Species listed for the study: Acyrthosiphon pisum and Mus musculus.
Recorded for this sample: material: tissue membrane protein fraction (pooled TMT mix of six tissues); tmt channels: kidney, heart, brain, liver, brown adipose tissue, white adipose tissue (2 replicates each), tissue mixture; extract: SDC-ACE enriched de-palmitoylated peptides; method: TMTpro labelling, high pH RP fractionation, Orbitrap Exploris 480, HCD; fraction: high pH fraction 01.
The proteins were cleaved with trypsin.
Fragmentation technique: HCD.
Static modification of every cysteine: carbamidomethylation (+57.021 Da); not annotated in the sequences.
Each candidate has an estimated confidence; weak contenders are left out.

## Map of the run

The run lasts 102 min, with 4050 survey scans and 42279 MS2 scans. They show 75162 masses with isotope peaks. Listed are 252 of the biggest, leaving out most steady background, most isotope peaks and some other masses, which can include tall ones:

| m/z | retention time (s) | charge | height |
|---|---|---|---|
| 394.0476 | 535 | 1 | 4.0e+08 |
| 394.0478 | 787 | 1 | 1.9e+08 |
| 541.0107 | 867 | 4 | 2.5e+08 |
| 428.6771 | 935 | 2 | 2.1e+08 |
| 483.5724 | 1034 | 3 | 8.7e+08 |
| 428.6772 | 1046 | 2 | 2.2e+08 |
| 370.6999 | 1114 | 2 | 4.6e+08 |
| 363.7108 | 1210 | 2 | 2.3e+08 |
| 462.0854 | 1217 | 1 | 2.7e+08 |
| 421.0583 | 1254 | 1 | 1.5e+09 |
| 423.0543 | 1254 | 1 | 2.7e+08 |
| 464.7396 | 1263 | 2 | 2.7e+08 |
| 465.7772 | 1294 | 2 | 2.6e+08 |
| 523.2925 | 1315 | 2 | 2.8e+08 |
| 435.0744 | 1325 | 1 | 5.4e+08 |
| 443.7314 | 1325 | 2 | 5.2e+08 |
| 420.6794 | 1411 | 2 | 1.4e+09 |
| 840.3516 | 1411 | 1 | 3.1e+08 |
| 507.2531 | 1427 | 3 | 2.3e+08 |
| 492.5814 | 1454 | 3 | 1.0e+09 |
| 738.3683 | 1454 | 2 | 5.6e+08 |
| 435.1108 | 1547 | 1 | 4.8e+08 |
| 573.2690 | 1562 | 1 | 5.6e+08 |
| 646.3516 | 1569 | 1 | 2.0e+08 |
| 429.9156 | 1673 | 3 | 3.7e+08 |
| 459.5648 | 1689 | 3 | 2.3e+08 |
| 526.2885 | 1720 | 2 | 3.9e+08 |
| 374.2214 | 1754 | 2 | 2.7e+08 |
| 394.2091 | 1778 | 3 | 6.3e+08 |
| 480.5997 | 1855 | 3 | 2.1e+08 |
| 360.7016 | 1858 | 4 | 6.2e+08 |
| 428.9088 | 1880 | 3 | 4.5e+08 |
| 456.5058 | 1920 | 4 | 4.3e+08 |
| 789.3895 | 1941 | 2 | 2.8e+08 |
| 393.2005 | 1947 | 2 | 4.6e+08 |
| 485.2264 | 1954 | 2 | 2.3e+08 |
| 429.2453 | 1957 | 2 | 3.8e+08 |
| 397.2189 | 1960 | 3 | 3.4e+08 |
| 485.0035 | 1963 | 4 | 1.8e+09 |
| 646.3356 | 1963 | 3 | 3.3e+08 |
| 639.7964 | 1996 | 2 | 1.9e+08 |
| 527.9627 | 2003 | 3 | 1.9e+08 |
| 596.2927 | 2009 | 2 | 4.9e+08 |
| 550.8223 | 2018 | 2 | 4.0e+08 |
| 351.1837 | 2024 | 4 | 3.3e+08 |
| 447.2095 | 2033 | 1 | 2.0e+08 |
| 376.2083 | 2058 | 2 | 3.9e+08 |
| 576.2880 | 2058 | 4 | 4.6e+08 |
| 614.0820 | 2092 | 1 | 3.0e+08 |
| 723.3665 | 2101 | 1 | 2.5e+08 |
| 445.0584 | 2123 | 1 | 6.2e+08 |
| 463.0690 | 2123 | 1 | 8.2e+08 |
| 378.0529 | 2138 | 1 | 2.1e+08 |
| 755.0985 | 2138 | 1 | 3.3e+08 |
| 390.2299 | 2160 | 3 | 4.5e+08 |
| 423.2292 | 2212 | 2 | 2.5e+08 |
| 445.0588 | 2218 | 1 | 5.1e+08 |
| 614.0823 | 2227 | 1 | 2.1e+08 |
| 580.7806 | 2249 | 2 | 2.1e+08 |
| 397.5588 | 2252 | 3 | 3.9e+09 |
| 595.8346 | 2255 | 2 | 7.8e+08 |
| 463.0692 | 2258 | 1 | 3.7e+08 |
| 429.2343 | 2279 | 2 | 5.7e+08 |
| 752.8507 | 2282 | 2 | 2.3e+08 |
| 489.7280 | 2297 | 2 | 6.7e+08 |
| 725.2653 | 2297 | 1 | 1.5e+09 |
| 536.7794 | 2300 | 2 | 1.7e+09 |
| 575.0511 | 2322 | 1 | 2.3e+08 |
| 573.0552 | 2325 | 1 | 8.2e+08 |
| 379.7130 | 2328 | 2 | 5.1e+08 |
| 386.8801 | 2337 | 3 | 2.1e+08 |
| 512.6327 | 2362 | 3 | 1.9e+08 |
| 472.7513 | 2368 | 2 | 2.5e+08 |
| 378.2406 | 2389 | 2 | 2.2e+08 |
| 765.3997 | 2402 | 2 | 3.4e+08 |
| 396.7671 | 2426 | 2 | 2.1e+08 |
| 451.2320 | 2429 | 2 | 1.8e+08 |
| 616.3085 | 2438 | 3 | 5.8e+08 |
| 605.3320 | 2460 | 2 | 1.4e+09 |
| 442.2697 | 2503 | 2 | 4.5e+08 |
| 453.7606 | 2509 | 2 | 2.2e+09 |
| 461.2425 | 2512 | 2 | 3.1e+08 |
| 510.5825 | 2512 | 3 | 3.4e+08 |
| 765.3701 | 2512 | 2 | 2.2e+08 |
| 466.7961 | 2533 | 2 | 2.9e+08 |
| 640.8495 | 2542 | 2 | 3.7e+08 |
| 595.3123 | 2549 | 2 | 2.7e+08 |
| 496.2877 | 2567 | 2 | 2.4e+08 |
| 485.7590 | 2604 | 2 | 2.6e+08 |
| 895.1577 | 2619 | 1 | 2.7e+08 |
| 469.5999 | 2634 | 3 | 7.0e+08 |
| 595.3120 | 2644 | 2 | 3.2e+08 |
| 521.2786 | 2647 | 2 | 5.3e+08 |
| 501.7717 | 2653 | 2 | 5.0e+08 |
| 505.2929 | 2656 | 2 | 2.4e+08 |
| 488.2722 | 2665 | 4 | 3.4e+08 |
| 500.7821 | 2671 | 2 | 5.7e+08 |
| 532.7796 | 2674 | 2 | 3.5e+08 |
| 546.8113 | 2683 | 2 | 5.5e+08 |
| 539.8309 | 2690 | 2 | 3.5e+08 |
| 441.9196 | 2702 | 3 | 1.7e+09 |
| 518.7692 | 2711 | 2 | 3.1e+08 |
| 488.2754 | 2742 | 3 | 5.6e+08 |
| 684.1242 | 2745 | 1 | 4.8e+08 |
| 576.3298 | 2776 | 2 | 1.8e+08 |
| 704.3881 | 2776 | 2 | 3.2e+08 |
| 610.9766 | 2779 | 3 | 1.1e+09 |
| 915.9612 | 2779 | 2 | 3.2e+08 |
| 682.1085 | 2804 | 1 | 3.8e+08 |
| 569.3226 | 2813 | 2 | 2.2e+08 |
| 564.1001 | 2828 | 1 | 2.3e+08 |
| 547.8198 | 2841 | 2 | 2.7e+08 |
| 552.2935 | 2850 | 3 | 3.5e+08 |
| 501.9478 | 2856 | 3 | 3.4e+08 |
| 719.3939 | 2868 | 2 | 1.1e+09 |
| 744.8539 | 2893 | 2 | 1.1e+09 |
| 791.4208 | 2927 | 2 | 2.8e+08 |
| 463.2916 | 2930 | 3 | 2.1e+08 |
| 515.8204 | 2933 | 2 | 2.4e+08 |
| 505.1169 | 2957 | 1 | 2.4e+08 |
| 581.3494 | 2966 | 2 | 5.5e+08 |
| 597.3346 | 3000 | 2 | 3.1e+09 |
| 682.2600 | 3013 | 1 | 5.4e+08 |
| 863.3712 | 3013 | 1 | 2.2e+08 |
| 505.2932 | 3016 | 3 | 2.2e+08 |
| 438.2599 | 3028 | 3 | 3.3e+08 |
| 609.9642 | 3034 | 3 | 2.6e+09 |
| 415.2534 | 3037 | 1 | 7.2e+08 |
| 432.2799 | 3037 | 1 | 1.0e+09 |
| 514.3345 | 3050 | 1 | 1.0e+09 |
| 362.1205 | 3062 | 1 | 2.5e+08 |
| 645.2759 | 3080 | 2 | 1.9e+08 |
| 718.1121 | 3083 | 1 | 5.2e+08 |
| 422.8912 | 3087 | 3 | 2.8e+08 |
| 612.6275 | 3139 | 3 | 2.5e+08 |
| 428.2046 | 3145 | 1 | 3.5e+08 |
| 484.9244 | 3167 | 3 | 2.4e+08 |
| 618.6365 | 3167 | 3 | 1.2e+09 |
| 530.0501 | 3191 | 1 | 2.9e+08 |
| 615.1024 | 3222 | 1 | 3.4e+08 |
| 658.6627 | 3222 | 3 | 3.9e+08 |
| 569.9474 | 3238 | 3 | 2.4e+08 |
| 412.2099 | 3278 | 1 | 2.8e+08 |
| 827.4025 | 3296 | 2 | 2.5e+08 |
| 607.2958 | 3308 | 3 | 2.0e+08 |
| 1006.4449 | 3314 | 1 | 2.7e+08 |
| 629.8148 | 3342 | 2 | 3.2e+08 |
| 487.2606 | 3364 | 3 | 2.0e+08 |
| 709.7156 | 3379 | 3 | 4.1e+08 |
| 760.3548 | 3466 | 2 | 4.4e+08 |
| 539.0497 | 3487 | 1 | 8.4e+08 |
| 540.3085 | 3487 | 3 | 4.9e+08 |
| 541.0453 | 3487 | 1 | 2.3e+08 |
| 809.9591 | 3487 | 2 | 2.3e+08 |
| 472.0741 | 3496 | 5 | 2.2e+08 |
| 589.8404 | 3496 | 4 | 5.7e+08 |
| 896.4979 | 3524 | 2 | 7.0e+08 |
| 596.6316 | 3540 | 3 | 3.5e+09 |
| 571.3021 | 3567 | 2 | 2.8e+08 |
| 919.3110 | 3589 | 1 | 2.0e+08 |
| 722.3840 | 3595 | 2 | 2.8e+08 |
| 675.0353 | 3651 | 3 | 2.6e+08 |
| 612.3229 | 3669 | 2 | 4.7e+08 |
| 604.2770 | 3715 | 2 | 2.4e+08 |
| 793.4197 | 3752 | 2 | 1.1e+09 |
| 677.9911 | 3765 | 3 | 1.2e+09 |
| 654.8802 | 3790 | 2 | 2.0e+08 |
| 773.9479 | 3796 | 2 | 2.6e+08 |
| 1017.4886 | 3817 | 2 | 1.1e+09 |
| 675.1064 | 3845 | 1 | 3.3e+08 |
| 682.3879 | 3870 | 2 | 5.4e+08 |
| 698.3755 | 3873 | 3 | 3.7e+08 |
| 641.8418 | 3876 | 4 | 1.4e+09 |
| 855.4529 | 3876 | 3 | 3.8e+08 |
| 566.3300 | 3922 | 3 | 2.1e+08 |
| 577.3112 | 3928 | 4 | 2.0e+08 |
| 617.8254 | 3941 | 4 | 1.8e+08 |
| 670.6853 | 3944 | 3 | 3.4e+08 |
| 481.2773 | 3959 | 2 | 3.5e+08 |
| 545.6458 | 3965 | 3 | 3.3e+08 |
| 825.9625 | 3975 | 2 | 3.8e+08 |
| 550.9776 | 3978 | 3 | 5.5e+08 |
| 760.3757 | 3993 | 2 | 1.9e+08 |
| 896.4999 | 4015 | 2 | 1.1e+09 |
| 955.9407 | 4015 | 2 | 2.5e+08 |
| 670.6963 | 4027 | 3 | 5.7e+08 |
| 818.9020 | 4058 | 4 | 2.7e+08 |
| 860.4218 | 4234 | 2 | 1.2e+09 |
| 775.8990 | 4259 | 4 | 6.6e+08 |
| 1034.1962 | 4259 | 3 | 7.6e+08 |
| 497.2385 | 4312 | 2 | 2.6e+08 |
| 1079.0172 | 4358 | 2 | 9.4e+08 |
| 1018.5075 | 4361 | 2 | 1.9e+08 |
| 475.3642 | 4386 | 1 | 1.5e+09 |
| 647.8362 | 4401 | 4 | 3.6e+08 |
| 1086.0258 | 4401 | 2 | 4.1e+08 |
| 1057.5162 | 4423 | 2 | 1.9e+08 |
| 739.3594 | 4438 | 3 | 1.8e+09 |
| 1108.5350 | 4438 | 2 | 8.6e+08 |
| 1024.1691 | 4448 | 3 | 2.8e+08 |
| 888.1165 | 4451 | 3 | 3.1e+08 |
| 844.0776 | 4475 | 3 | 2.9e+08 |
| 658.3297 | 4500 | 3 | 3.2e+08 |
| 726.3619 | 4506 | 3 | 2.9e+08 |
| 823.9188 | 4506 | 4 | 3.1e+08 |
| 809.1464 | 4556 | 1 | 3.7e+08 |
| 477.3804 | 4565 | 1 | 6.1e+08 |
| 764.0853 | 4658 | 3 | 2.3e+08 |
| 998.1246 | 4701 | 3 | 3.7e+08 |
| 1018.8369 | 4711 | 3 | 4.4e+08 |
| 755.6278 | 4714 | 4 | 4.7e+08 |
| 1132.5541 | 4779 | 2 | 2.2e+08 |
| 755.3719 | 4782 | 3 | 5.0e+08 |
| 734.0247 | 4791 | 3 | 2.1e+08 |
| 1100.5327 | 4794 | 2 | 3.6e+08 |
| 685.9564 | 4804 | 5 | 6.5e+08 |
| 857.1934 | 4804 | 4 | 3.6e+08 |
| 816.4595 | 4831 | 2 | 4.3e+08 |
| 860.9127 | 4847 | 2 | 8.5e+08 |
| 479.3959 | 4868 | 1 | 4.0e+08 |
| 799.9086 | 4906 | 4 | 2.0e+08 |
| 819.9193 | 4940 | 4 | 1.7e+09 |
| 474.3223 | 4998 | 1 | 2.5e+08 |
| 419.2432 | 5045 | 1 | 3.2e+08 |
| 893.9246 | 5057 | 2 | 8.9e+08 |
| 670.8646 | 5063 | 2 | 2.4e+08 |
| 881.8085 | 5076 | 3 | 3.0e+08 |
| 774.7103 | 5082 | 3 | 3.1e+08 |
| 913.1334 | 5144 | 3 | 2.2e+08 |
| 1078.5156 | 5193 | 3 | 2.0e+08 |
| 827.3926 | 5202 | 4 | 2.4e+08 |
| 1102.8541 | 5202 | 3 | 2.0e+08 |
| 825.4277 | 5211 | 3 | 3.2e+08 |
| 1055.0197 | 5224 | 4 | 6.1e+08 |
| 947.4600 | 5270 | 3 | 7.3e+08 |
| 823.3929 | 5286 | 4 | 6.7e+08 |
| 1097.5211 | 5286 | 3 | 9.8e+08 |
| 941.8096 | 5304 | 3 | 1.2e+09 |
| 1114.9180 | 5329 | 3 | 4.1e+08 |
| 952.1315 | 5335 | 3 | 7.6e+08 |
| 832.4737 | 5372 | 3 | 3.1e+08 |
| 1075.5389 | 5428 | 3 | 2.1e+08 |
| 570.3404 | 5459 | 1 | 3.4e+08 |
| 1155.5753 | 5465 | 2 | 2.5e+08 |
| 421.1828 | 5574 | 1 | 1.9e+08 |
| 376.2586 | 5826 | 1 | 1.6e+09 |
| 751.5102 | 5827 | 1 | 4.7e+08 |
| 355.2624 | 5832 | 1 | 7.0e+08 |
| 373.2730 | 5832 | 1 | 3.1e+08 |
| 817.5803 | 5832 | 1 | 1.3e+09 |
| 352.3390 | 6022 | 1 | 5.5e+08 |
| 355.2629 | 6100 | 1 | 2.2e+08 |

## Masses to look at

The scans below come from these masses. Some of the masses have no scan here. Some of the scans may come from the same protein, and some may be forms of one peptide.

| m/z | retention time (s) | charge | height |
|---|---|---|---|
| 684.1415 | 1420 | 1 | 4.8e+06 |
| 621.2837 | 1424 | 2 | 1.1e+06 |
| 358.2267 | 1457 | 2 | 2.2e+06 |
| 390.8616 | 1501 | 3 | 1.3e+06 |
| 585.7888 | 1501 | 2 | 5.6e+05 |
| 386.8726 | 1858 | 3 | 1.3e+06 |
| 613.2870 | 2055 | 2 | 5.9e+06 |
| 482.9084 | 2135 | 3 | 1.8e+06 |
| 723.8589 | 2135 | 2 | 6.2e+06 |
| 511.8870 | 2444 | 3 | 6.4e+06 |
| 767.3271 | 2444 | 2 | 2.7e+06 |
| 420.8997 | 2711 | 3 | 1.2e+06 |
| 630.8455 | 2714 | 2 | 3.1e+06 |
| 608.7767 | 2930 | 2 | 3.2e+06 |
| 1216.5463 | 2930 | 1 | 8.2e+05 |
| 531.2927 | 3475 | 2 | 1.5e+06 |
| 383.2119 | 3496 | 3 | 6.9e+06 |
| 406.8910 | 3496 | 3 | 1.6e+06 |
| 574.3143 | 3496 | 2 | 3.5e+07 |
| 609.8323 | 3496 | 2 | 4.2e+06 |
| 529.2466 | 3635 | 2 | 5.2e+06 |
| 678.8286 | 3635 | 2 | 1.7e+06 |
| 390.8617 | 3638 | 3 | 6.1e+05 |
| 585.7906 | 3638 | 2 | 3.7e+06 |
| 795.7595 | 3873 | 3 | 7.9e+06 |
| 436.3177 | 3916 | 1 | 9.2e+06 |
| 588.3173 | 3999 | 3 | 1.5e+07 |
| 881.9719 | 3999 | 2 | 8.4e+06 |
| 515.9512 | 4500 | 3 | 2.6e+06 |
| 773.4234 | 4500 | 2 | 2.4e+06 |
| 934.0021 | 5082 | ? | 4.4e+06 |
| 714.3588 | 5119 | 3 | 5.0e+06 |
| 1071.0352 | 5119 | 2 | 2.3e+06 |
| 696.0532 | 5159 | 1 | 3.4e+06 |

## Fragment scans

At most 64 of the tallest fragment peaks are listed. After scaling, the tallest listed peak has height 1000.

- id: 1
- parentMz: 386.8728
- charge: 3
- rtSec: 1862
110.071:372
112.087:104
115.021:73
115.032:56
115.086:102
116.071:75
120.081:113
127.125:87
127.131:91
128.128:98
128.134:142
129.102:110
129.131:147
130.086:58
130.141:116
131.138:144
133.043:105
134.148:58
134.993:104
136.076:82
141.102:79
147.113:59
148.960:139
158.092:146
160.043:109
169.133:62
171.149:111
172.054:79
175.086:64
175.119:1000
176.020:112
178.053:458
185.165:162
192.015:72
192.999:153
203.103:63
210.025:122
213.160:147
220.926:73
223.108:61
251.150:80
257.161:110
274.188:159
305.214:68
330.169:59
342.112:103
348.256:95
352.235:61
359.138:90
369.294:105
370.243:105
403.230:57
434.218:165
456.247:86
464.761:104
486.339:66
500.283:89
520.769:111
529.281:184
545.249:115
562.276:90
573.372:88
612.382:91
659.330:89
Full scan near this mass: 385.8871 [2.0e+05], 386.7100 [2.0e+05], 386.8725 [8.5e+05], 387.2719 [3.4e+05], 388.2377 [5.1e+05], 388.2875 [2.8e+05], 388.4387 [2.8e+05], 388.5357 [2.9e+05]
Peptide call: TERLPQCVR (0.99)
Assignments:
Imm-R-NH3: 112.087
Imm-C(cam): 133.043
y1-NH3: 158.092
y1: 175.119
a2: 203.103
y2-NH3: 257.161
y2: 274.188
y5²⁺: 330.169
y3: 434.218
y7-NH3²⁺: 456.247
y7²⁺: 464.761
b4: 500.283
y8-NH3²⁺: 520.769
y8²⁺: 529.281
y4-NH3: 545.249
y4: 562.276
y5: 659.330

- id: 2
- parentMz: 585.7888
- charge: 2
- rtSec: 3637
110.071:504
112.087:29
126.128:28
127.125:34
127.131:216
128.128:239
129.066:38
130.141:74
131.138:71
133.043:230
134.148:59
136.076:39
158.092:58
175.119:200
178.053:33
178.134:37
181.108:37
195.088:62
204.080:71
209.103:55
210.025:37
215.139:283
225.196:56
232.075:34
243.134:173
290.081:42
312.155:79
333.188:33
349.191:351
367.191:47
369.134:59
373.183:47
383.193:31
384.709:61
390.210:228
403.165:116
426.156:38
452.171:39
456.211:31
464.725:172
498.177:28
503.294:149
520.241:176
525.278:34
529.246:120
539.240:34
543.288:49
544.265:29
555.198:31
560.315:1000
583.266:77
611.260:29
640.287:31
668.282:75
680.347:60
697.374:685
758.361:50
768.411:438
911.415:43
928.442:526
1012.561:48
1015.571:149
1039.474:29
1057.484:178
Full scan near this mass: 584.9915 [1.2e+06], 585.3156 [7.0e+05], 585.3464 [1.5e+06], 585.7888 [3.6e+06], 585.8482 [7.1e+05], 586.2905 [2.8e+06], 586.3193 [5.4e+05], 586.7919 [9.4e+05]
Peptide call: IECAHGIGGTR (0.99)
Assignments:
Imm-H: 110.071
Imm-R-NH3: 112.087
Imm-C(cam): 133.043
y1-NH3: 158.092
y1: 175.119
int. AH-CO: 181.108
int. HG: 195.088
int. CA-CO: 204.080
int. AH: 209.103
a2: 215.139
int. CA: 232.075
b2: 243.134
int. EC: 290.081
y3: 333.188
y7²⁺: 349.191
int. CAH: 369.134
y4-NH3: 373.183
y8²⁺: 384.709
y4: 390.210
b3: 403.165
int. CAHG: 426.156
y9-NH3²⁺: 456.211
y9²⁺: 464.725
int. ECAH: 498.177
y5: 503.294
y10-H2O²⁺: 520.241
y10²⁺: 529.246
y6-NH3: 543.288
y6: 560.315
a5: 583.266
b5: 611.260
a6: 640.287
b6: 668.282
y7-NH3: 680.347
y7: 697.374
y8: 768.411
y9-NH3: 911.415
y9: 928.442
y10-H2O: 1039.474
y10: 1057.484

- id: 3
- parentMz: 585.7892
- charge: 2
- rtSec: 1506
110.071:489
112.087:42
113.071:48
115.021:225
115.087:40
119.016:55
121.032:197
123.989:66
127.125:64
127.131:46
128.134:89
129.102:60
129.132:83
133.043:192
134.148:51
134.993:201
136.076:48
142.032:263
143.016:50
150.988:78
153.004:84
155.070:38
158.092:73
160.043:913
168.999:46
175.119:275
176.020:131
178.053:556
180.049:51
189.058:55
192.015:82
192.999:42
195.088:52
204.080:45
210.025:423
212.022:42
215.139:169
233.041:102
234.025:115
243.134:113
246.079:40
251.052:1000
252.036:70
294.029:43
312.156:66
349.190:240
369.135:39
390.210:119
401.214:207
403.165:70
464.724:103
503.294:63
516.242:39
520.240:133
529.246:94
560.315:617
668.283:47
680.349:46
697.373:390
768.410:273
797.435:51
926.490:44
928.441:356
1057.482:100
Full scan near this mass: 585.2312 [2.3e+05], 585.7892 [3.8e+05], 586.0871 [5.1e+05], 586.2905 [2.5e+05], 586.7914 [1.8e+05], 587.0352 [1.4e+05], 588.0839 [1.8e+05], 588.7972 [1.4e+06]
The same precursor as scan 2, but 36 min earlier. Recurring here: that scan's y6, y7, y7²⁺, y8, y9, y9²⁺, y10 and y10²⁺.
Peptide call: IECAHGIGGTR (0.99)
Assignments:
Imm-H: 110.071
Imm-R-NH3: 112.087
Imm-C(cam): 133.043
y1-NH3: 158.092
y1: 175.119
a2: 215.139
b2: 243.134
y7²⁺: 349.190
int. CAH: 369.135
y4: 390.210
b3: 403.165
y9²⁺: 464.724
y5: 503.294
y10-H2O²⁺: 520.240
y10²⁺: 529.246
y6: 560.315
b6: 668.283
y7-NH3: 680.349
y7: 697.373
y8: 768.410
y9: 928.441
y10: 1057.482

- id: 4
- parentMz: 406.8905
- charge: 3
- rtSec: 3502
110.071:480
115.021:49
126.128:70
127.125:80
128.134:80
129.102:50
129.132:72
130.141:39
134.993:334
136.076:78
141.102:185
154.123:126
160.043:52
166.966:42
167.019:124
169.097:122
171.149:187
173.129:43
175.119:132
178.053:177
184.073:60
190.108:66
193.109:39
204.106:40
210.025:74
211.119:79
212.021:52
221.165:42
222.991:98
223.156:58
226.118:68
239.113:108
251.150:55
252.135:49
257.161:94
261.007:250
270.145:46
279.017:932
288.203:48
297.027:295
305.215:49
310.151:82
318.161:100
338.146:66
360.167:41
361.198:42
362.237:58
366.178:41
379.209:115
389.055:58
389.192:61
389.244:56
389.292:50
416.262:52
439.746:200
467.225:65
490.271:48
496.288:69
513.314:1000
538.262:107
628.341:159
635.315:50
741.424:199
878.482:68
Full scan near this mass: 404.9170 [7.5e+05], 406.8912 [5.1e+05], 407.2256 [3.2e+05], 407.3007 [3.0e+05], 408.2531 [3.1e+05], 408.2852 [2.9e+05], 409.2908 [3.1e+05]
Peptide call: APATHLDPQLR (0.99)
Assignments:
Imm-H: 110.071
a2: 141.102
b2: 169.097
y1: 175.119
int. PAT-H2O: 252.135
y4²⁺: 257.161
int. PAT: 270.145
y2: 288.203
int. ATH: 310.151
int. HLD: 366.178
y3: 416.262
y7²⁺: 439.746
int. THLD: 467.225
y8²⁺: 490.271
y4-NH3: 496.288
y4: 513.314
y5: 628.341
int. PATHLD: 635.315
y6: 741.424
y7: 878.482

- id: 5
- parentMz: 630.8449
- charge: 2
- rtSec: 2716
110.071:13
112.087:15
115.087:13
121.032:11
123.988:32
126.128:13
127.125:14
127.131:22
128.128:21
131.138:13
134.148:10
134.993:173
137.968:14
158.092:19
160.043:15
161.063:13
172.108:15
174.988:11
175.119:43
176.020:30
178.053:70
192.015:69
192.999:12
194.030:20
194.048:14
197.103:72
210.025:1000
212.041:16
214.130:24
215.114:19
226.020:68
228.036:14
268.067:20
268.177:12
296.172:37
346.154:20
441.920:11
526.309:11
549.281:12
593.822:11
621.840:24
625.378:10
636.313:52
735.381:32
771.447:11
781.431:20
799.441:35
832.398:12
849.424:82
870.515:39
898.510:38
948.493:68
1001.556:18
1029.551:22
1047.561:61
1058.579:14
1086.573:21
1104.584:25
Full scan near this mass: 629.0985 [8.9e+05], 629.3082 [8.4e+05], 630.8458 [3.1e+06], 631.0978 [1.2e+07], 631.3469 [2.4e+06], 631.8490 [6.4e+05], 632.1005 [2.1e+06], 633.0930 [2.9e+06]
Peptide call: GRVVNVSSVMGR (0.99)
Assignments:
Imm-R-NH3: 112.087
y1-NH3: 158.092
y1: 175.119
b2-NH3: 197.103
b2: 214.130
y2-NH3: 215.114
b3-NH3: 296.172
y3-NH3: 346.154
b5: 526.309
y5: 549.281
y11-NH3²⁺: 593.822
p-H2O²⁺: 621.840
b6: 625.378
y6: 636.313
y7: 735.381
a8: 771.447
b8-H2O: 781.431
b8: 799.441
y8-NH3: 832.398
y8: 849.424
a9: 870.515
b9: 898.510
y9: 948.493
a10: 1001.556
b10: 1029.551
y10: 1047.561
a11: 1058.579
b11: 1086.573

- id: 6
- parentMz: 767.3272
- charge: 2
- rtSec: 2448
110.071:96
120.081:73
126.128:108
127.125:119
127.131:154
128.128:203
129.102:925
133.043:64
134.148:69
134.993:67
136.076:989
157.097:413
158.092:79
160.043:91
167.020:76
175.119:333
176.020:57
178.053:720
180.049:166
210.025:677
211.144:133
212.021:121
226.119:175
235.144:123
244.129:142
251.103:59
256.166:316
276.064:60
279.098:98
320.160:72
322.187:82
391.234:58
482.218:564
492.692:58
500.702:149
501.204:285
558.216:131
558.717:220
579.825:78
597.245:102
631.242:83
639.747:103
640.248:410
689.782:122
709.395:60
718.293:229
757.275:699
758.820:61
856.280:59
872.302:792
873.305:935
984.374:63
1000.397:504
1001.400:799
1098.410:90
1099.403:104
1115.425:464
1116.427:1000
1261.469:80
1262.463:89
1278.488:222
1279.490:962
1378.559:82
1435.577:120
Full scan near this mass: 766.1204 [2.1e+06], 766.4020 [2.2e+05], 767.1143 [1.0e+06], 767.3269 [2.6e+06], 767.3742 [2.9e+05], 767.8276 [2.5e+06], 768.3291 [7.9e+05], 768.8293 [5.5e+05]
Peptide call: VGVYDKDCDCFR (0.99)
Assignments:
Imm-F: 120.081
a2: 129.102
Imm-C(cam): 133.043
Imm-Y: 136.076
b2: 157.097
y1-NH3: 158.092
y1: 175.119
int. DK: 244.129
int. YD-CO: 251.103
b3: 256.166
int. DC: 276.064
int. YD: 279.098
int. GVY: 320.160
y2: 322.187
y3: 482.218
y7²⁺: 500.702
y8²⁺: 558.216
y4: 597.245
y9²⁺: 639.747
y5: 757.275
p-NH3²⁺: 758.820
y6: 872.302
y7: 1000.397
y8: 1115.425
y9-NH3: 1261.469
y9-NH3 isotope: 1262.463
y9: 1278.488

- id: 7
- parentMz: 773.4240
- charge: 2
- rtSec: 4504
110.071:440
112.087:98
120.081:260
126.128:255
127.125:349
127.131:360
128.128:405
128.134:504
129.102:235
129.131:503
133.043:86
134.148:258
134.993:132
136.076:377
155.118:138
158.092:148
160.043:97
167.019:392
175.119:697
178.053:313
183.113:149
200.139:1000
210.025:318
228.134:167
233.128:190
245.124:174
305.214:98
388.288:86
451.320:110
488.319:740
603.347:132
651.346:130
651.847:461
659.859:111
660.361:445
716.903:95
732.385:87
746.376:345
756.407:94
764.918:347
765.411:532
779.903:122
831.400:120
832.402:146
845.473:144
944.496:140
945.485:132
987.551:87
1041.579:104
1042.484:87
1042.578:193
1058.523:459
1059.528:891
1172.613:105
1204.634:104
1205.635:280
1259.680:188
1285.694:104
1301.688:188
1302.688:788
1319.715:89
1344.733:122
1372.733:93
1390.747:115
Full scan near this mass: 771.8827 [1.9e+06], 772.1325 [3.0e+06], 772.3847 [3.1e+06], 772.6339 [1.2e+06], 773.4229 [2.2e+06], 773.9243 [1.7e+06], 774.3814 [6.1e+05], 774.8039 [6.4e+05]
Peptide call: NLPYGRLEDILSR (0.99)
Assignments:
Imm-R-NH3: 112.087
Imm-Y: 136.076
y1-NH3: 158.092
y1: 175.119
a2: 200.139
b2: 228.134
y2-NH3: 245.124
y4: 488.319
y5: 603.347
y11-NH3²⁺: 651.346
y11²⁺: 659.859
y6: 732.385
y7: 845.473
b9: 1058.523
y10-NH3: 1204.634
y11-NH3: 1301.688

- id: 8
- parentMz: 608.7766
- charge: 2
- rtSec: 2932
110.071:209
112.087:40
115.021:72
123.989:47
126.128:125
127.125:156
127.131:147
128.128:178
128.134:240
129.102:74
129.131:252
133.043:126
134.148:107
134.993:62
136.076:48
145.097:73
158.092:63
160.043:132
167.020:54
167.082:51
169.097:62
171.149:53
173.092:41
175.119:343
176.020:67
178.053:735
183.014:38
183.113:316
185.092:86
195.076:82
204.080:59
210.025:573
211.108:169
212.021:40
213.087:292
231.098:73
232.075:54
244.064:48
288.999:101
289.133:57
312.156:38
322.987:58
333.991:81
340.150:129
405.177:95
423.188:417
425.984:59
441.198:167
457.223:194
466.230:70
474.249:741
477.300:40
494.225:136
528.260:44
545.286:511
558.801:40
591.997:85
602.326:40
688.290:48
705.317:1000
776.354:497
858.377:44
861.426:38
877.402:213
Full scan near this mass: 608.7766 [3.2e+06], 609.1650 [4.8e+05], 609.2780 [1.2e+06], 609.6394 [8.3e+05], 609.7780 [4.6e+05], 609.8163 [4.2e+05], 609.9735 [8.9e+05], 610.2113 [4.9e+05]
Peptide call: (pyro)-QVETACAPAMR (0.99)
Assignments:
Imm-R-NH3: 112.087
Imm-C(cam): 133.043
int. TA-CO: 145.097
y1-NH3: 158.092
int. AP: 169.097
int. TA: 173.092
y1: 175.119
a2: 183.113
int. AC-CO: 204.080
b2: 211.108
int. ET-H2O: 213.087
int. ET: 231.098
int. AC: 232.075
y2-NH3: 289.133
a3: 312.156
b3: 340.150
b4-H2O: 423.188
b4: 441.198
y4-NH3: 457.223
y4: 474.249
b5-H2O: 494.225
y5-NH3: 528.260
y5: 545.286
y6-NH3: 688.290
y6: 705.317
y7: 776.354
y8: 877.402

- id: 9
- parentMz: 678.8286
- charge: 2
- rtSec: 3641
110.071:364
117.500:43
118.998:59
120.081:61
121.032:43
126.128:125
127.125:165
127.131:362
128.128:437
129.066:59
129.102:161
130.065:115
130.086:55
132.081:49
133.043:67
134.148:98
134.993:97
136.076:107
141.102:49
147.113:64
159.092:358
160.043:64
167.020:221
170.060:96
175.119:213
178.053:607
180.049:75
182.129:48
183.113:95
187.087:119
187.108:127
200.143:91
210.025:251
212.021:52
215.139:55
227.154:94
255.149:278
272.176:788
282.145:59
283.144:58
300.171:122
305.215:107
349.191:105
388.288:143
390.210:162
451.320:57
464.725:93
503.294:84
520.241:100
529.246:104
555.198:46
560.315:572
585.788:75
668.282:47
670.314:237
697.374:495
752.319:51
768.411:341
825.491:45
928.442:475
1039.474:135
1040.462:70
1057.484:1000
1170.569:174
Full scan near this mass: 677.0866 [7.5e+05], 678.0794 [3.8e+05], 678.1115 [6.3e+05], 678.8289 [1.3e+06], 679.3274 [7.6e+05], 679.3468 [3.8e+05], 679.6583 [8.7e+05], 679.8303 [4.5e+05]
Relative to scan 3, this peptide measures about 186.08 Da heavier. Shared peaks include scan 3's y6, y7, y7²⁺, y8, y9, y9²⁺, y10 and y10²⁺.
Peptide call: WIECAHGIGGTR (0.99)
Assignments:
Imm-H: 110.071
Imm-C(cam): 133.043
Imm-W: 159.092
y1: 175.119
a2: 272.176
b2: 300.171
y7²⁺: 349.191
y4: 390.210
y9²⁺: 464.725
y5: 503.294
y10-H2O²⁺: 520.241
y10²⁺: 529.246
y6: 560.315
y11²⁺: 585.788
p-NH3²⁺: 670.314
y7: 697.374
y8: 768.411
y9: 928.442
y10-H2O: 1039.474
y10-NH3: 1040.462
y10: 1057.484
y11: 1170.569

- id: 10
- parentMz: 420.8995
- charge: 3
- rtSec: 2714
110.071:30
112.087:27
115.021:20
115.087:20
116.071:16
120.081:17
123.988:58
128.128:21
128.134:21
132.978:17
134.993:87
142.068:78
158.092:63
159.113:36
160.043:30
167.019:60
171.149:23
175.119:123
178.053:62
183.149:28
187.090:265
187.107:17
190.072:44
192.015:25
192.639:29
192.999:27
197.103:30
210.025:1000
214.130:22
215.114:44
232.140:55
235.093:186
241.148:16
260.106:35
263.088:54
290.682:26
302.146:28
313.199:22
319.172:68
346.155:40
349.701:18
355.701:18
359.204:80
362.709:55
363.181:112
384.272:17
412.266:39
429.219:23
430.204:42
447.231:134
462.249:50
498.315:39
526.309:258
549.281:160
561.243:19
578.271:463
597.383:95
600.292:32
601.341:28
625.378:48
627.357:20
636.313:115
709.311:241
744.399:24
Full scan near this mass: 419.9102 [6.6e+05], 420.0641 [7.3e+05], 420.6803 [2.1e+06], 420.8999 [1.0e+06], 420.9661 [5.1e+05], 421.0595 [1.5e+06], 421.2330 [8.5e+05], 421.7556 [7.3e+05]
Same neutral mass as scan 5, in a different charge state and at about the same time. Recurring here: that scan's b2, b5, b6, y1, y5 and y6.
Peptide call: GRVVNVSSVMGR (0.99)
Assignments:
Imm-R-NH3: 112.087
y1-NH3: 158.092
y1: 175.119
b2-NH3: 197.103
b2: 214.130
y2-NH3: 215.114
y2: 232.140
b3: 313.199
y3-NH3: 346.155
y3: 363.181
a4: 384.272
b4: 412.266
y4: 462.249
a5: 498.315
b5: 526.309
y5: 549.281
a6: 597.383
b6: 625.378
y6: 636.313

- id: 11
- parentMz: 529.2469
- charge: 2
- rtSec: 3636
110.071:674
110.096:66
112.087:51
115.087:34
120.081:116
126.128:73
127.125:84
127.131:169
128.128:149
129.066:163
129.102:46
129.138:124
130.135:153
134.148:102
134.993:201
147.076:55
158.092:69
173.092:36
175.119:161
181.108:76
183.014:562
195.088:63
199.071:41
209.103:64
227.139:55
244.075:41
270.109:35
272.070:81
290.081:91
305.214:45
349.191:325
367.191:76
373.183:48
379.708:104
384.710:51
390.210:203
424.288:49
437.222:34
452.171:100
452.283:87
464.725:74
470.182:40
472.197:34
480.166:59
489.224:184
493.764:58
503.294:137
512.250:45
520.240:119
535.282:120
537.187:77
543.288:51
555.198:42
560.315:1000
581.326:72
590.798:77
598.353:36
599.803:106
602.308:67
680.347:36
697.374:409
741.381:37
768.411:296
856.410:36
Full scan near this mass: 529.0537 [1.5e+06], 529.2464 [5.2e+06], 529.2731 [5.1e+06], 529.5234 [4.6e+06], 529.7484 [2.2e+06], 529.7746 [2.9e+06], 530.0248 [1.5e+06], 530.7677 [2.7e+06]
Compared with scan 2, the neutral mass is about 113.08 Da lighter. The peaks in common include scan 2's y4, y5, y6, y7, y7²⁺, y8, y8²⁺ and y9²⁺. Shifted by that mass: scan 2's b3 to 290.081 (b2 here), b6 to 555.198 (b5 here).
Peptide call: ECAHGIGGTR (0.99)
Assignments:
Imm-H: 110.071
Imm-R-NH3: 112.087
y1-NH3: 158.092
y1: 175.119
int. AH-CO: 181.108
int. HG: 195.088
int. AH: 209.103
b2-H2O: 272.070
b2: 290.081
y7²⁺: 349.191
y4-NH3: 373.183
y8²⁺: 384.710
y4: 390.210
y9²⁺: 464.725
b4-H2O: 480.166
y5: 503.294
p-H2O²⁺: 520.240
b5-H2O: 537.187
y6-NH3: 543.288
b5: 555.198
y6: 560.315
y7-NH3: 680.347
y7: 697.374
y8: 768.411

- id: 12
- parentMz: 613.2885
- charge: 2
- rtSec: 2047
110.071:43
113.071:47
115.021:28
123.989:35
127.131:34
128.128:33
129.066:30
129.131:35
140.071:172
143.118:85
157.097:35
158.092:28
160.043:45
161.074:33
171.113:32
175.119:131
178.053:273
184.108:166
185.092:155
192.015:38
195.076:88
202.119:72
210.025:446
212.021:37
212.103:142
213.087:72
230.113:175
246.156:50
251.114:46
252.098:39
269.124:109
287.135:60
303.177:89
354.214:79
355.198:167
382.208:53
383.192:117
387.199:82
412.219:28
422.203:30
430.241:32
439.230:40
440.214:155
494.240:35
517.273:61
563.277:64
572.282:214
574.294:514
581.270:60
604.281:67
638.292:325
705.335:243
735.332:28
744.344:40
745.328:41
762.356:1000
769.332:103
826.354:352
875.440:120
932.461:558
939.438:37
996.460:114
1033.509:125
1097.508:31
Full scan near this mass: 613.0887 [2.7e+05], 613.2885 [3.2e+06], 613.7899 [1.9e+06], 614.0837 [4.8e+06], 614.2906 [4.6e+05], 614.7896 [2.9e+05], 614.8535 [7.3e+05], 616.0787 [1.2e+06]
Peptide call: QTGLGMGSTM(ox)AR (0.99)
Assignments:
y1-NH3: 158.092
y1: 175.119
a2: 202.119
b2-H2O: 212.103
b2-NH3: 213.087
b2: 230.113
y2: 246.156
b3-H2O: 269.124
b3: 287.135
b4-H2O: 382.208
b4-NH3: 383.192
y4-CH4SO: 430.241
b5-H2O: 439.230
b5-NH3: 440.214
y4: 494.240
y5-CH4SO: 517.273
y6-CH4SO: 574.294
y5: 581.270
p-H2O²⁺: 604.281
y6: 638.292
y7-CH4SO: 705.335
y8-CH4SO: 762.356
y7: 769.332
y8: 826.354
y9-CH4SO: 875.440
y10-CH4SO: 932.461
y9: 939.438
y10: 996.460
y11-CH4SO: 1033.509
y11: 1097.508

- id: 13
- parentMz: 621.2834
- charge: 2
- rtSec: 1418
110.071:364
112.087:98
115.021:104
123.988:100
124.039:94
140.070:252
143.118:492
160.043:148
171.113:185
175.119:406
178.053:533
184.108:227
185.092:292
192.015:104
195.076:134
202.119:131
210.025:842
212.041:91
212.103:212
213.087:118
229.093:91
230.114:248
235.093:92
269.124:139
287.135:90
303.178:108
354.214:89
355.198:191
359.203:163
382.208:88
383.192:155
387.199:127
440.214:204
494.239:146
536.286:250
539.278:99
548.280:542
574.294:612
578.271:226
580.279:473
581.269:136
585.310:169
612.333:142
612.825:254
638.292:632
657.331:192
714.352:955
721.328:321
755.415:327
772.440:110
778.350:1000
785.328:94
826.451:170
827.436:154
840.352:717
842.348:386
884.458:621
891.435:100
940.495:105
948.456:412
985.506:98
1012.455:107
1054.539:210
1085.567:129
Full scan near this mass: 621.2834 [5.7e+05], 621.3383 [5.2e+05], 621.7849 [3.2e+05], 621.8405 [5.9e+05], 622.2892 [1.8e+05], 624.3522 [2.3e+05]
Compared with scan 12, this peptide measures about 15.99 Da heavier. Recurring here: that scan's b2, b3, y1, y4, y5 and y6. Moved by the same mass: that scan's y7 to 785.328, y8 to 842.348, y10 to 1012.455.
Peptide call: QTGLGM(ox)GSTM(ox)AR (0.99)
Assignments:
Imm-R-NH3: 112.087
y1: 175.119
a2: 202.119
b2-H2O: 212.103
b2-NH3: 213.087
b2: 230.114
b3-H2O: 269.124
b3: 287.135
b4-H2O: 382.208
b4-NH3: 383.192
b5-NH3: 440.214
y4: 494.239
y6-CH4SO: 574.294
y5: 581.269
y6: 638.292
y7-CH4SO: 721.328
y8-CH4SO: 778.350
y7: 785.328
y8: 842.348
y9-CH4SO: 891.435
y10-CH4SO: 948.456
y10: 1012.455

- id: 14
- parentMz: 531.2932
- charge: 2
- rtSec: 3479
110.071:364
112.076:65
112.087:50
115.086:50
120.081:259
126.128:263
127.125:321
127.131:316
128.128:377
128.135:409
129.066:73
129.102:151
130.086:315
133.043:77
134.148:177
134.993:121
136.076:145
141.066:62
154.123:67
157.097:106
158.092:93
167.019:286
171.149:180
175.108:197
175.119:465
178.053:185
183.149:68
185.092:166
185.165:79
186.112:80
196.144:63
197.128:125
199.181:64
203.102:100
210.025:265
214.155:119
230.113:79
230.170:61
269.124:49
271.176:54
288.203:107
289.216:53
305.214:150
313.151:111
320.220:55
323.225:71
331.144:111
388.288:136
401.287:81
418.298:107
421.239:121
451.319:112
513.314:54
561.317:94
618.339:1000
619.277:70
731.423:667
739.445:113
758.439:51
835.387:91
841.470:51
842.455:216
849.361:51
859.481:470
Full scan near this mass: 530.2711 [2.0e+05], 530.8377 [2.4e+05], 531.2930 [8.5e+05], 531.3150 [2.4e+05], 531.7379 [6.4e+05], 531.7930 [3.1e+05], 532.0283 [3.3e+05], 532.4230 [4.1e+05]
Peptide call: TTQIGCLLR (0.99)
Assignments:
Imm-R-NH3: 112.087
Imm-C(cam): 133.043
y1-NH3: 158.092
a2: 175.108
y1: 175.119
b2-H2O: 185.092
b2: 203.102
y2-NH3: 271.176
y2: 288.203
b3-H2O: 313.151
int. IGC: 331.144
y3: 401.287
y4: 561.317
y5: 618.339
y6: 731.423
y7-NH3: 842.455
y7: 859.481

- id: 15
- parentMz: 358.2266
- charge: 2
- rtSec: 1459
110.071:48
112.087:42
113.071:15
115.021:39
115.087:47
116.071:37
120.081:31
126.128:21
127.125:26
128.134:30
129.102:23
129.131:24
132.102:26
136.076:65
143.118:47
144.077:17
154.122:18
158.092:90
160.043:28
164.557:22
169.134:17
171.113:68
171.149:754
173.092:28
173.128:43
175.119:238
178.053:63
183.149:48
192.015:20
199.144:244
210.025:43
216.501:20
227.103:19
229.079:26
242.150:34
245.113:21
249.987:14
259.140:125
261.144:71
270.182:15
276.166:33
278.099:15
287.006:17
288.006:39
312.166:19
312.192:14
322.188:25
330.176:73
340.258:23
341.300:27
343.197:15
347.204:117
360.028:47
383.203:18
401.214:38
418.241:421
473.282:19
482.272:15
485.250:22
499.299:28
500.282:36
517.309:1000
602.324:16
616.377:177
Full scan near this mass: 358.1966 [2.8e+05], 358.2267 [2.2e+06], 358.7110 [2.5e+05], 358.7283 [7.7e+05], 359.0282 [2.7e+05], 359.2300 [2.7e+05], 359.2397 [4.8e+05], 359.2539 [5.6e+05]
Peptide call: VVVAATR (0.99)
Assignments:
Imm-R-NH3: 112.087
int. VA-CO: 143.118
y1-NH3: 158.092
int. VA: 171.113
a2: 171.149
int. AT: 173.092
y1: 175.119
b2: 199.144
int. VAA: 242.150
y2-NH3: 259.140
int. VVA: 270.182
y2: 276.166
y3-NH3: 330.176
int. VAAT: 343.197
y3: 347.204
y4-NH3: 401.214
y4: 418.241
y5-H2O: 499.299
y5-NH3: 500.282
y5: 517.309
y6: 616.377

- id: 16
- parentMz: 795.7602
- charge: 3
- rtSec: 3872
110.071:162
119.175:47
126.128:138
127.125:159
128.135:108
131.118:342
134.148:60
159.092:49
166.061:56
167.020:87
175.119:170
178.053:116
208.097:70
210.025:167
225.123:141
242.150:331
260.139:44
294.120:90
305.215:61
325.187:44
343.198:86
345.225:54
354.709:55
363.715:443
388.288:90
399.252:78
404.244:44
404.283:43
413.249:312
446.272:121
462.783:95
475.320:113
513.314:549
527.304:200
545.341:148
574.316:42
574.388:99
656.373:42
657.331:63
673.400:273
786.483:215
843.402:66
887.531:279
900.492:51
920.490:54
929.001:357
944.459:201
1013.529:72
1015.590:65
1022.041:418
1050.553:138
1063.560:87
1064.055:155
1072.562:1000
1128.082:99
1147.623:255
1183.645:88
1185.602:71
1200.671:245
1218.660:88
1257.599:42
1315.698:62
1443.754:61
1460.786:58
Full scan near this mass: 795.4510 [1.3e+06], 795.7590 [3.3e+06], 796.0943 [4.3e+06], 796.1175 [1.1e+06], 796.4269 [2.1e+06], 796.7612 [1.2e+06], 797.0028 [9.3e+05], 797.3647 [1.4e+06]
Peptide call: LQTWGTRVQDQGQTLQVTGLR (0.99)
Assignments:
Imm-W: 159.092
y1: 175.119
b2-NH3: 225.123
b2: 242.150
b3-H2O: 325.187
b3: 343.198
y3: 345.225
y4: 446.272
y5: 545.341
y6-NH3: 656.373
b11²⁺: 657.331
y6: 673.400
y7: 786.483
y8: 887.531
y16²⁺: 900.492
y17-NH3²⁺: 920.490
y17²⁺: 929.001
y18-NH3²⁺: 1013.529
y9: 1015.590
y18²⁺: 1022.041
y19-H2O²⁺: 1063.560
y19-NH3²⁺: 1064.055
y19²⁺: 1072.562
y20-NH3²⁺: 1128.082
y11-NH3: 1183.645
b10: 1185.602
y11: 1200.671
y12: 1315.698
y13: 1443.754

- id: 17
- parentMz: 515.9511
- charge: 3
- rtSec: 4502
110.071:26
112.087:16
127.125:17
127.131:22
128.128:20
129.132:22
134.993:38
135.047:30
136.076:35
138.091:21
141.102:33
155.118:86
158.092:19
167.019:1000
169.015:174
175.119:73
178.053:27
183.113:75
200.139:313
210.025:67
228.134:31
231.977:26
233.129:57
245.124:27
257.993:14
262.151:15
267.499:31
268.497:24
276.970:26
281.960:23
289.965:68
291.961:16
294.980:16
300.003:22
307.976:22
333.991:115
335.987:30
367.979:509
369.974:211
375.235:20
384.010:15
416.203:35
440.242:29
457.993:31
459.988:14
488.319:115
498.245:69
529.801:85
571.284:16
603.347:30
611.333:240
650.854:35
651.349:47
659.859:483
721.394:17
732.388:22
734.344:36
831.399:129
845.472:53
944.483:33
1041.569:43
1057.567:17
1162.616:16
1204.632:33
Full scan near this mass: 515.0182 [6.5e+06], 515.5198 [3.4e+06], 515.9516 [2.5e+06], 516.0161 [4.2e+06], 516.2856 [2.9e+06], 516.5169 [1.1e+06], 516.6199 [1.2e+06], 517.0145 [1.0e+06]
Same neutral mass as scan 7, in a different charge state and at about the same time. The peaks in common include that scan's b2, y1, y4, y5, y6, y7 and y11²⁺.
Peptide call: NLPYGRLEDILSR (0.99)
Assignments:
Imm-R-NH3: 112.087
Imm-Y: 136.076
y1-NH3: 158.092
y1: 175.119
a2: 200.139
b2: 228.134
y2-NH3: 245.124
y2: 262.151
y3: 375.235
y11³⁺: 440.242
y4: 488.319
y9²⁺: 529.801
y5: 603.347
y10²⁺: 611.333
y11-H2O²⁺: 650.854
y11-NH3²⁺: 651.349
y11²⁺: 659.859
y6: 732.388
y7: 845.472
y9-NH3: 1041.569
y10-NH3: 1204.632

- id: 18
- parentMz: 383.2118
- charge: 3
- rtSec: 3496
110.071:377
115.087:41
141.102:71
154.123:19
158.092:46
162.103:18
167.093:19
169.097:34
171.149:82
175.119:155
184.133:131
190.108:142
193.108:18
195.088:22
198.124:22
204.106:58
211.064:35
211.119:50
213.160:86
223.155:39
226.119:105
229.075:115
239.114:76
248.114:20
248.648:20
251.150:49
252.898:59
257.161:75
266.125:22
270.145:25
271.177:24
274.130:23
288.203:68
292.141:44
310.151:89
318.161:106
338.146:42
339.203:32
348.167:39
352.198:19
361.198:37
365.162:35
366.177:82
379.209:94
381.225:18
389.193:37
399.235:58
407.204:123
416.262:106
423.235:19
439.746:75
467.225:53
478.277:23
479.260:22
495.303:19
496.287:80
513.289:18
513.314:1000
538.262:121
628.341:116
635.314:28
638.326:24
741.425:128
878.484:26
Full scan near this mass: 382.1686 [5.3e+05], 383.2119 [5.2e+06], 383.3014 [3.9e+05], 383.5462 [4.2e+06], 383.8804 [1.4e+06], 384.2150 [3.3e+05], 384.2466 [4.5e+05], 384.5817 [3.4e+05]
Compared with scan 4, the neutral mass is about 71.04 Da lighter. The two peak together, so the shorter may have broken off the longer in the ion source. The peaks in common include that scan's y2, y3, y4, y4²⁺, y5, y6, y7 and y7²⁺.
Peptide call: PATHLDPQLR (0.99)
Assignments:
Imm-H: 110.071
a2: 141.102
y1-NH3: 158.092
b2: 169.097
y1: 175.119
int. PQ-CO: 198.124
b4²⁺: 204.106
int. TH-CO: 211.119
int. HL-CO: 223.155
int. PQ: 226.119
int. TH: 239.114
y4-NH3²⁺: 248.648
int. HL: 251.150
y4²⁺: 257.161
b3: 270.145
y2-NH3: 271.177
y2: 288.203
int. ATH-H2O: 292.141
int. ATH: 310.151
b6²⁺: 318.161
int. PQL: 339.203
int. THL: 352.198
int. HLD: 366.177
a4: 379.209
b4-H2O: 389.193
y3-NH3: 399.235
b4: 407.204
y3: 416.262
int. ATHL: 423.235
y7²⁺: 439.746
int. THLD: 467.225
y4-H2O: 495.303
y4-NH3: 496.287
y4: 513.314
y5: 628.341
b6: 635.314
y6: 741.425
y7: 878.484

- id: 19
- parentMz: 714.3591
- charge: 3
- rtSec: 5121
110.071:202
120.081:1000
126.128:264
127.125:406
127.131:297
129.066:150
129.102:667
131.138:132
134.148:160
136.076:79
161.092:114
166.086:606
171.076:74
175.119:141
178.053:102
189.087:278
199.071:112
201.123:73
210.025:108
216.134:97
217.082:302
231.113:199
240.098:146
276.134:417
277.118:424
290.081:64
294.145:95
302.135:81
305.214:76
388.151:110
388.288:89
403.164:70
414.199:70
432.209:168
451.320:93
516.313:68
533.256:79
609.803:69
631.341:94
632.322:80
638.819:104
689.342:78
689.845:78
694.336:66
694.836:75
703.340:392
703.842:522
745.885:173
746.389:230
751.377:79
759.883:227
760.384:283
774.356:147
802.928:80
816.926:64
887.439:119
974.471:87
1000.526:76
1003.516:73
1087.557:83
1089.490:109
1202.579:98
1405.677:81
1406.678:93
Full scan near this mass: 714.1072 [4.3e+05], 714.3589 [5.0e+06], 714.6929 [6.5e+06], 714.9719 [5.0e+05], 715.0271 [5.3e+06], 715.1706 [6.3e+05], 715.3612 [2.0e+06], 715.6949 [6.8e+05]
Peptide call: TSKDTVSQRLCELLSEQF (0.99)
Assignments:
Imm-F: 120.081
a2: 161.092
y1: 166.086
b2-H2O: 171.076
b2: 189.087
y2-H2O: 276.134
y2-NH3: 277.118
y2: 294.145
int. LCE: 403.164
b4-H2O: 414.199
b4: 432.209
b5: 533.256
b6: 632.322
b11²⁺: 638.819
b12-H2O²⁺: 694.336
b12-H2O²⁺ isotope: 694.836
b12²⁺: 703.340
b12²⁺ isotope: 703.842
b13²⁺: 759.883
b13²⁺ isotope: 760.384
b9: 1003.516
b12: 1405.677
b12 isotope: 1406.678

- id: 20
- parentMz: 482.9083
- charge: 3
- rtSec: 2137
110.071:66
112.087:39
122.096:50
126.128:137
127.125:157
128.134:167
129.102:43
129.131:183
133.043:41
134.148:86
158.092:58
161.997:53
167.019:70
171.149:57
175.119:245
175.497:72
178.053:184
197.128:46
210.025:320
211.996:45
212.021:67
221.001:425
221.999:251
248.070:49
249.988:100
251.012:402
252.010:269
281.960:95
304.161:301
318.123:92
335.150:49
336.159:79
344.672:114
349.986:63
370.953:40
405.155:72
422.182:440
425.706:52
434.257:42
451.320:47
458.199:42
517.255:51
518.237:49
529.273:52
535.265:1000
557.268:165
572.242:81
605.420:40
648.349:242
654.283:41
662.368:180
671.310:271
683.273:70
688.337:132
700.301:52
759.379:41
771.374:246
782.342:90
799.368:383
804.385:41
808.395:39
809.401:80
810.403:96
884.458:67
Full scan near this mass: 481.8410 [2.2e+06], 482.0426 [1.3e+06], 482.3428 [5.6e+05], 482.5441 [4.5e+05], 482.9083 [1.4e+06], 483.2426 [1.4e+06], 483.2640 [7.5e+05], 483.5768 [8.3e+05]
Peptide call: VDRGENQILSCR (0.99)
Assignments:
Imm-R-NH3: 112.087
Imm-C(cam): 133.043
y1-NH3: 158.092
y1: 175.119
y2-NH3: 318.123
y2: 335.150
b6²⁺: 336.159
y3-NH3: 405.155
y3: 422.182
int. DRGE: 458.199
y4-H2O: 517.255
y4-NH3: 518.237
a5: 529.273
y4: 535.265
b5: 557.268
y5: 648.349
b6-NH3: 654.283
b6: 671.310
y6-NH3: 759.379
a7: 771.374
b7-NH3: 782.342
b7: 799.368

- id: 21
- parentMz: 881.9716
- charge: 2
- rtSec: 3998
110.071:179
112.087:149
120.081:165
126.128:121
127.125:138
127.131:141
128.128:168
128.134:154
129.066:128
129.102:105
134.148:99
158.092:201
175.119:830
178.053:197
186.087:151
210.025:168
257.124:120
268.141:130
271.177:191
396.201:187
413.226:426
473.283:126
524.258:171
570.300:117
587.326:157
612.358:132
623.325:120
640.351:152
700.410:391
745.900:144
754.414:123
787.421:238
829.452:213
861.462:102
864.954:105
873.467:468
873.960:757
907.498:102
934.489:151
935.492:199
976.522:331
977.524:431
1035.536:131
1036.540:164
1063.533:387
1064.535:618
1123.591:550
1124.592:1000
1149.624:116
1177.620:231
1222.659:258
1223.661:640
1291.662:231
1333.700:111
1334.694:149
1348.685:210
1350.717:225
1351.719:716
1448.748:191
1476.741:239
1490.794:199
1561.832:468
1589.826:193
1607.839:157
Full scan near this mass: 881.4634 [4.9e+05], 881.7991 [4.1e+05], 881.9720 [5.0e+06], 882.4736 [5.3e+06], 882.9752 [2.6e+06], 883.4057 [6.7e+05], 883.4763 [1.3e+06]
Peptide call: AGQRQVFFELNGQLR (0.99)
Assignments:
Imm-R-NH3: 112.087
Imm-F: 120.081
b2: 129.066
y1-NH3: 158.092
y1: 175.119
b3: 257.124
y2-NH3: 271.177
b4-NH3: 396.201
b4: 413.226
y4: 473.283
b5-NH3: 524.258
y5-NH3: 570.300
y5: 587.326
a6: 612.358
b6-NH3: 623.325
b6: 640.351
y6: 700.410
b7: 787.421
y7: 829.452
b8: 934.489
y8: 976.522
a9: 1035.536
a9 isotope: 1036.540
b9: 1063.533
y9: 1123.591
y10: 1222.659
y11-NH3: 1333.700
y11-NH3 isotope: 1334.694
y11: 1350.717

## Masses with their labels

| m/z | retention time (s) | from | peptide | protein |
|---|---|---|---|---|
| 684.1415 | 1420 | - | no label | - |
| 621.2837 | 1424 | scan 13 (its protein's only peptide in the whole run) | QTGLGM(ox)GSTM(ox)AR | Slc22a6 (rests on one peptide) |
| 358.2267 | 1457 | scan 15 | VVVAATR | Ncstn |
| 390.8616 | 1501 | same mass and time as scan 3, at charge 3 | IECAHGIGGTR | Ndufs5 |
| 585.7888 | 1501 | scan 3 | IECAHGIGGTR | Ndufs5 |
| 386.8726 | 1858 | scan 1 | TERLPQCVR | Ncstn |
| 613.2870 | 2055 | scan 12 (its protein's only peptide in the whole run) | QTGLGMGSTM(ox)AR | Slc22a6 (rests on one peptide) |
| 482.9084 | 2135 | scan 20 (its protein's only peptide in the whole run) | VDRGENQILSCR | Slc14a1 (rests on one peptide) |
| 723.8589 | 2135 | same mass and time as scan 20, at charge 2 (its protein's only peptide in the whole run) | VDRGENQILSCR | Slc14a1 (rests on one peptide) |
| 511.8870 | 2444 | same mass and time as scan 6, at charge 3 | VGVYDKDCDCFR | Mep1a |
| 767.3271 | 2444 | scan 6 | VGVYDKDCDCFR | Mep1a |
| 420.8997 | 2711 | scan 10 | GRVVNVSSVMGR | Rdh16 |
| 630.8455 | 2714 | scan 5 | GRVVNVSSVMGR | Rdh16 |
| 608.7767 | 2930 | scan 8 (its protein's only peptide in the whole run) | (pyro)-QVETACAPAMR | Chst7 (rests on one peptide) |
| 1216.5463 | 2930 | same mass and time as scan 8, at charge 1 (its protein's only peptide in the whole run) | (pyro)-QVETACAPAMR | Chst7 (rests on one peptide) |
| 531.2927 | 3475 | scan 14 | TTQIGCLLR | Ap2a2 |
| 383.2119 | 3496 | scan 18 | PATHLDPQLR | Pc |
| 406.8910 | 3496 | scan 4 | APATHLDPQLR | Pc |
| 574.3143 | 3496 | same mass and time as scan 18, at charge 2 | PATHLDPQLR | Pc |
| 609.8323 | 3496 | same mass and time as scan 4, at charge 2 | APATHLDPQLR | Pc |
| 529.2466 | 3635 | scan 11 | ECAHGIGGTR | Ndufs5 |
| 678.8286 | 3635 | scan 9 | WIECAHGIGGTR | Ndufs5 |
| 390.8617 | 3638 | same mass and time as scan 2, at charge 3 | IECAHGIGGTR | Ndufs5 |
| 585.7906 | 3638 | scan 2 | IECAHGIGGTR | Ndufs5 |
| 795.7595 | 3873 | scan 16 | LQTWGTRVQDQGQTLQVTGLR | Aldh16a1 |
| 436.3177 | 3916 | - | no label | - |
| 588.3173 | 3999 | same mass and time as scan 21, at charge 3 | AGQRQVFFELNGQLR | Pc |
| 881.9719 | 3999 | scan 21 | AGQRQVFFELNGQLR | Pc |
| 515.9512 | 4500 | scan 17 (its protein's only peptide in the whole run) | NLPYGRLEDILSR | Hectd1 (rests on one peptide) |
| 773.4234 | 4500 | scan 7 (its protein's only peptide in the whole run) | NLPYGRLEDILSR | Hectd1 (rests on one peptide) |
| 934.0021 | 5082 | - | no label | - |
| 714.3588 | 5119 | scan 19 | TSKDTVSQRLCELLSEQF | Ap2a2 |
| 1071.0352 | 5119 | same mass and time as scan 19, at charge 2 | TSKDTVSQRLCELLSEQF | Ap2a2 |
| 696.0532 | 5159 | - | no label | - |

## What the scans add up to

- Scans 1 and 15: 2 peptides of Nicastrin (Ncstn, P57716). These scans cover residues 274-280 and 613-621 of its 708 residues.
- Scans 2, 3, 9 and 11: 3 peptides of NADH dehydrogenase [ubiquinone] iron-sulfur protein 5 (Ndufs5, Q99LY9). These scans cover residues 40-51 of its 106 residues.
- Scans 4, 18 and 21: 3 peptides of Pyruvate carboxylase, mitochondrial (Pc, Q05920). These scans cover residues 278-288 and 1071-1085 of its 1178 residues.
- Scans 14 and 19: 2 peptides of AP-2 complex subunit alpha-2 (Ap2a2, P17427). These scans cover residues 897-905 and 921-938 of its 938 residues.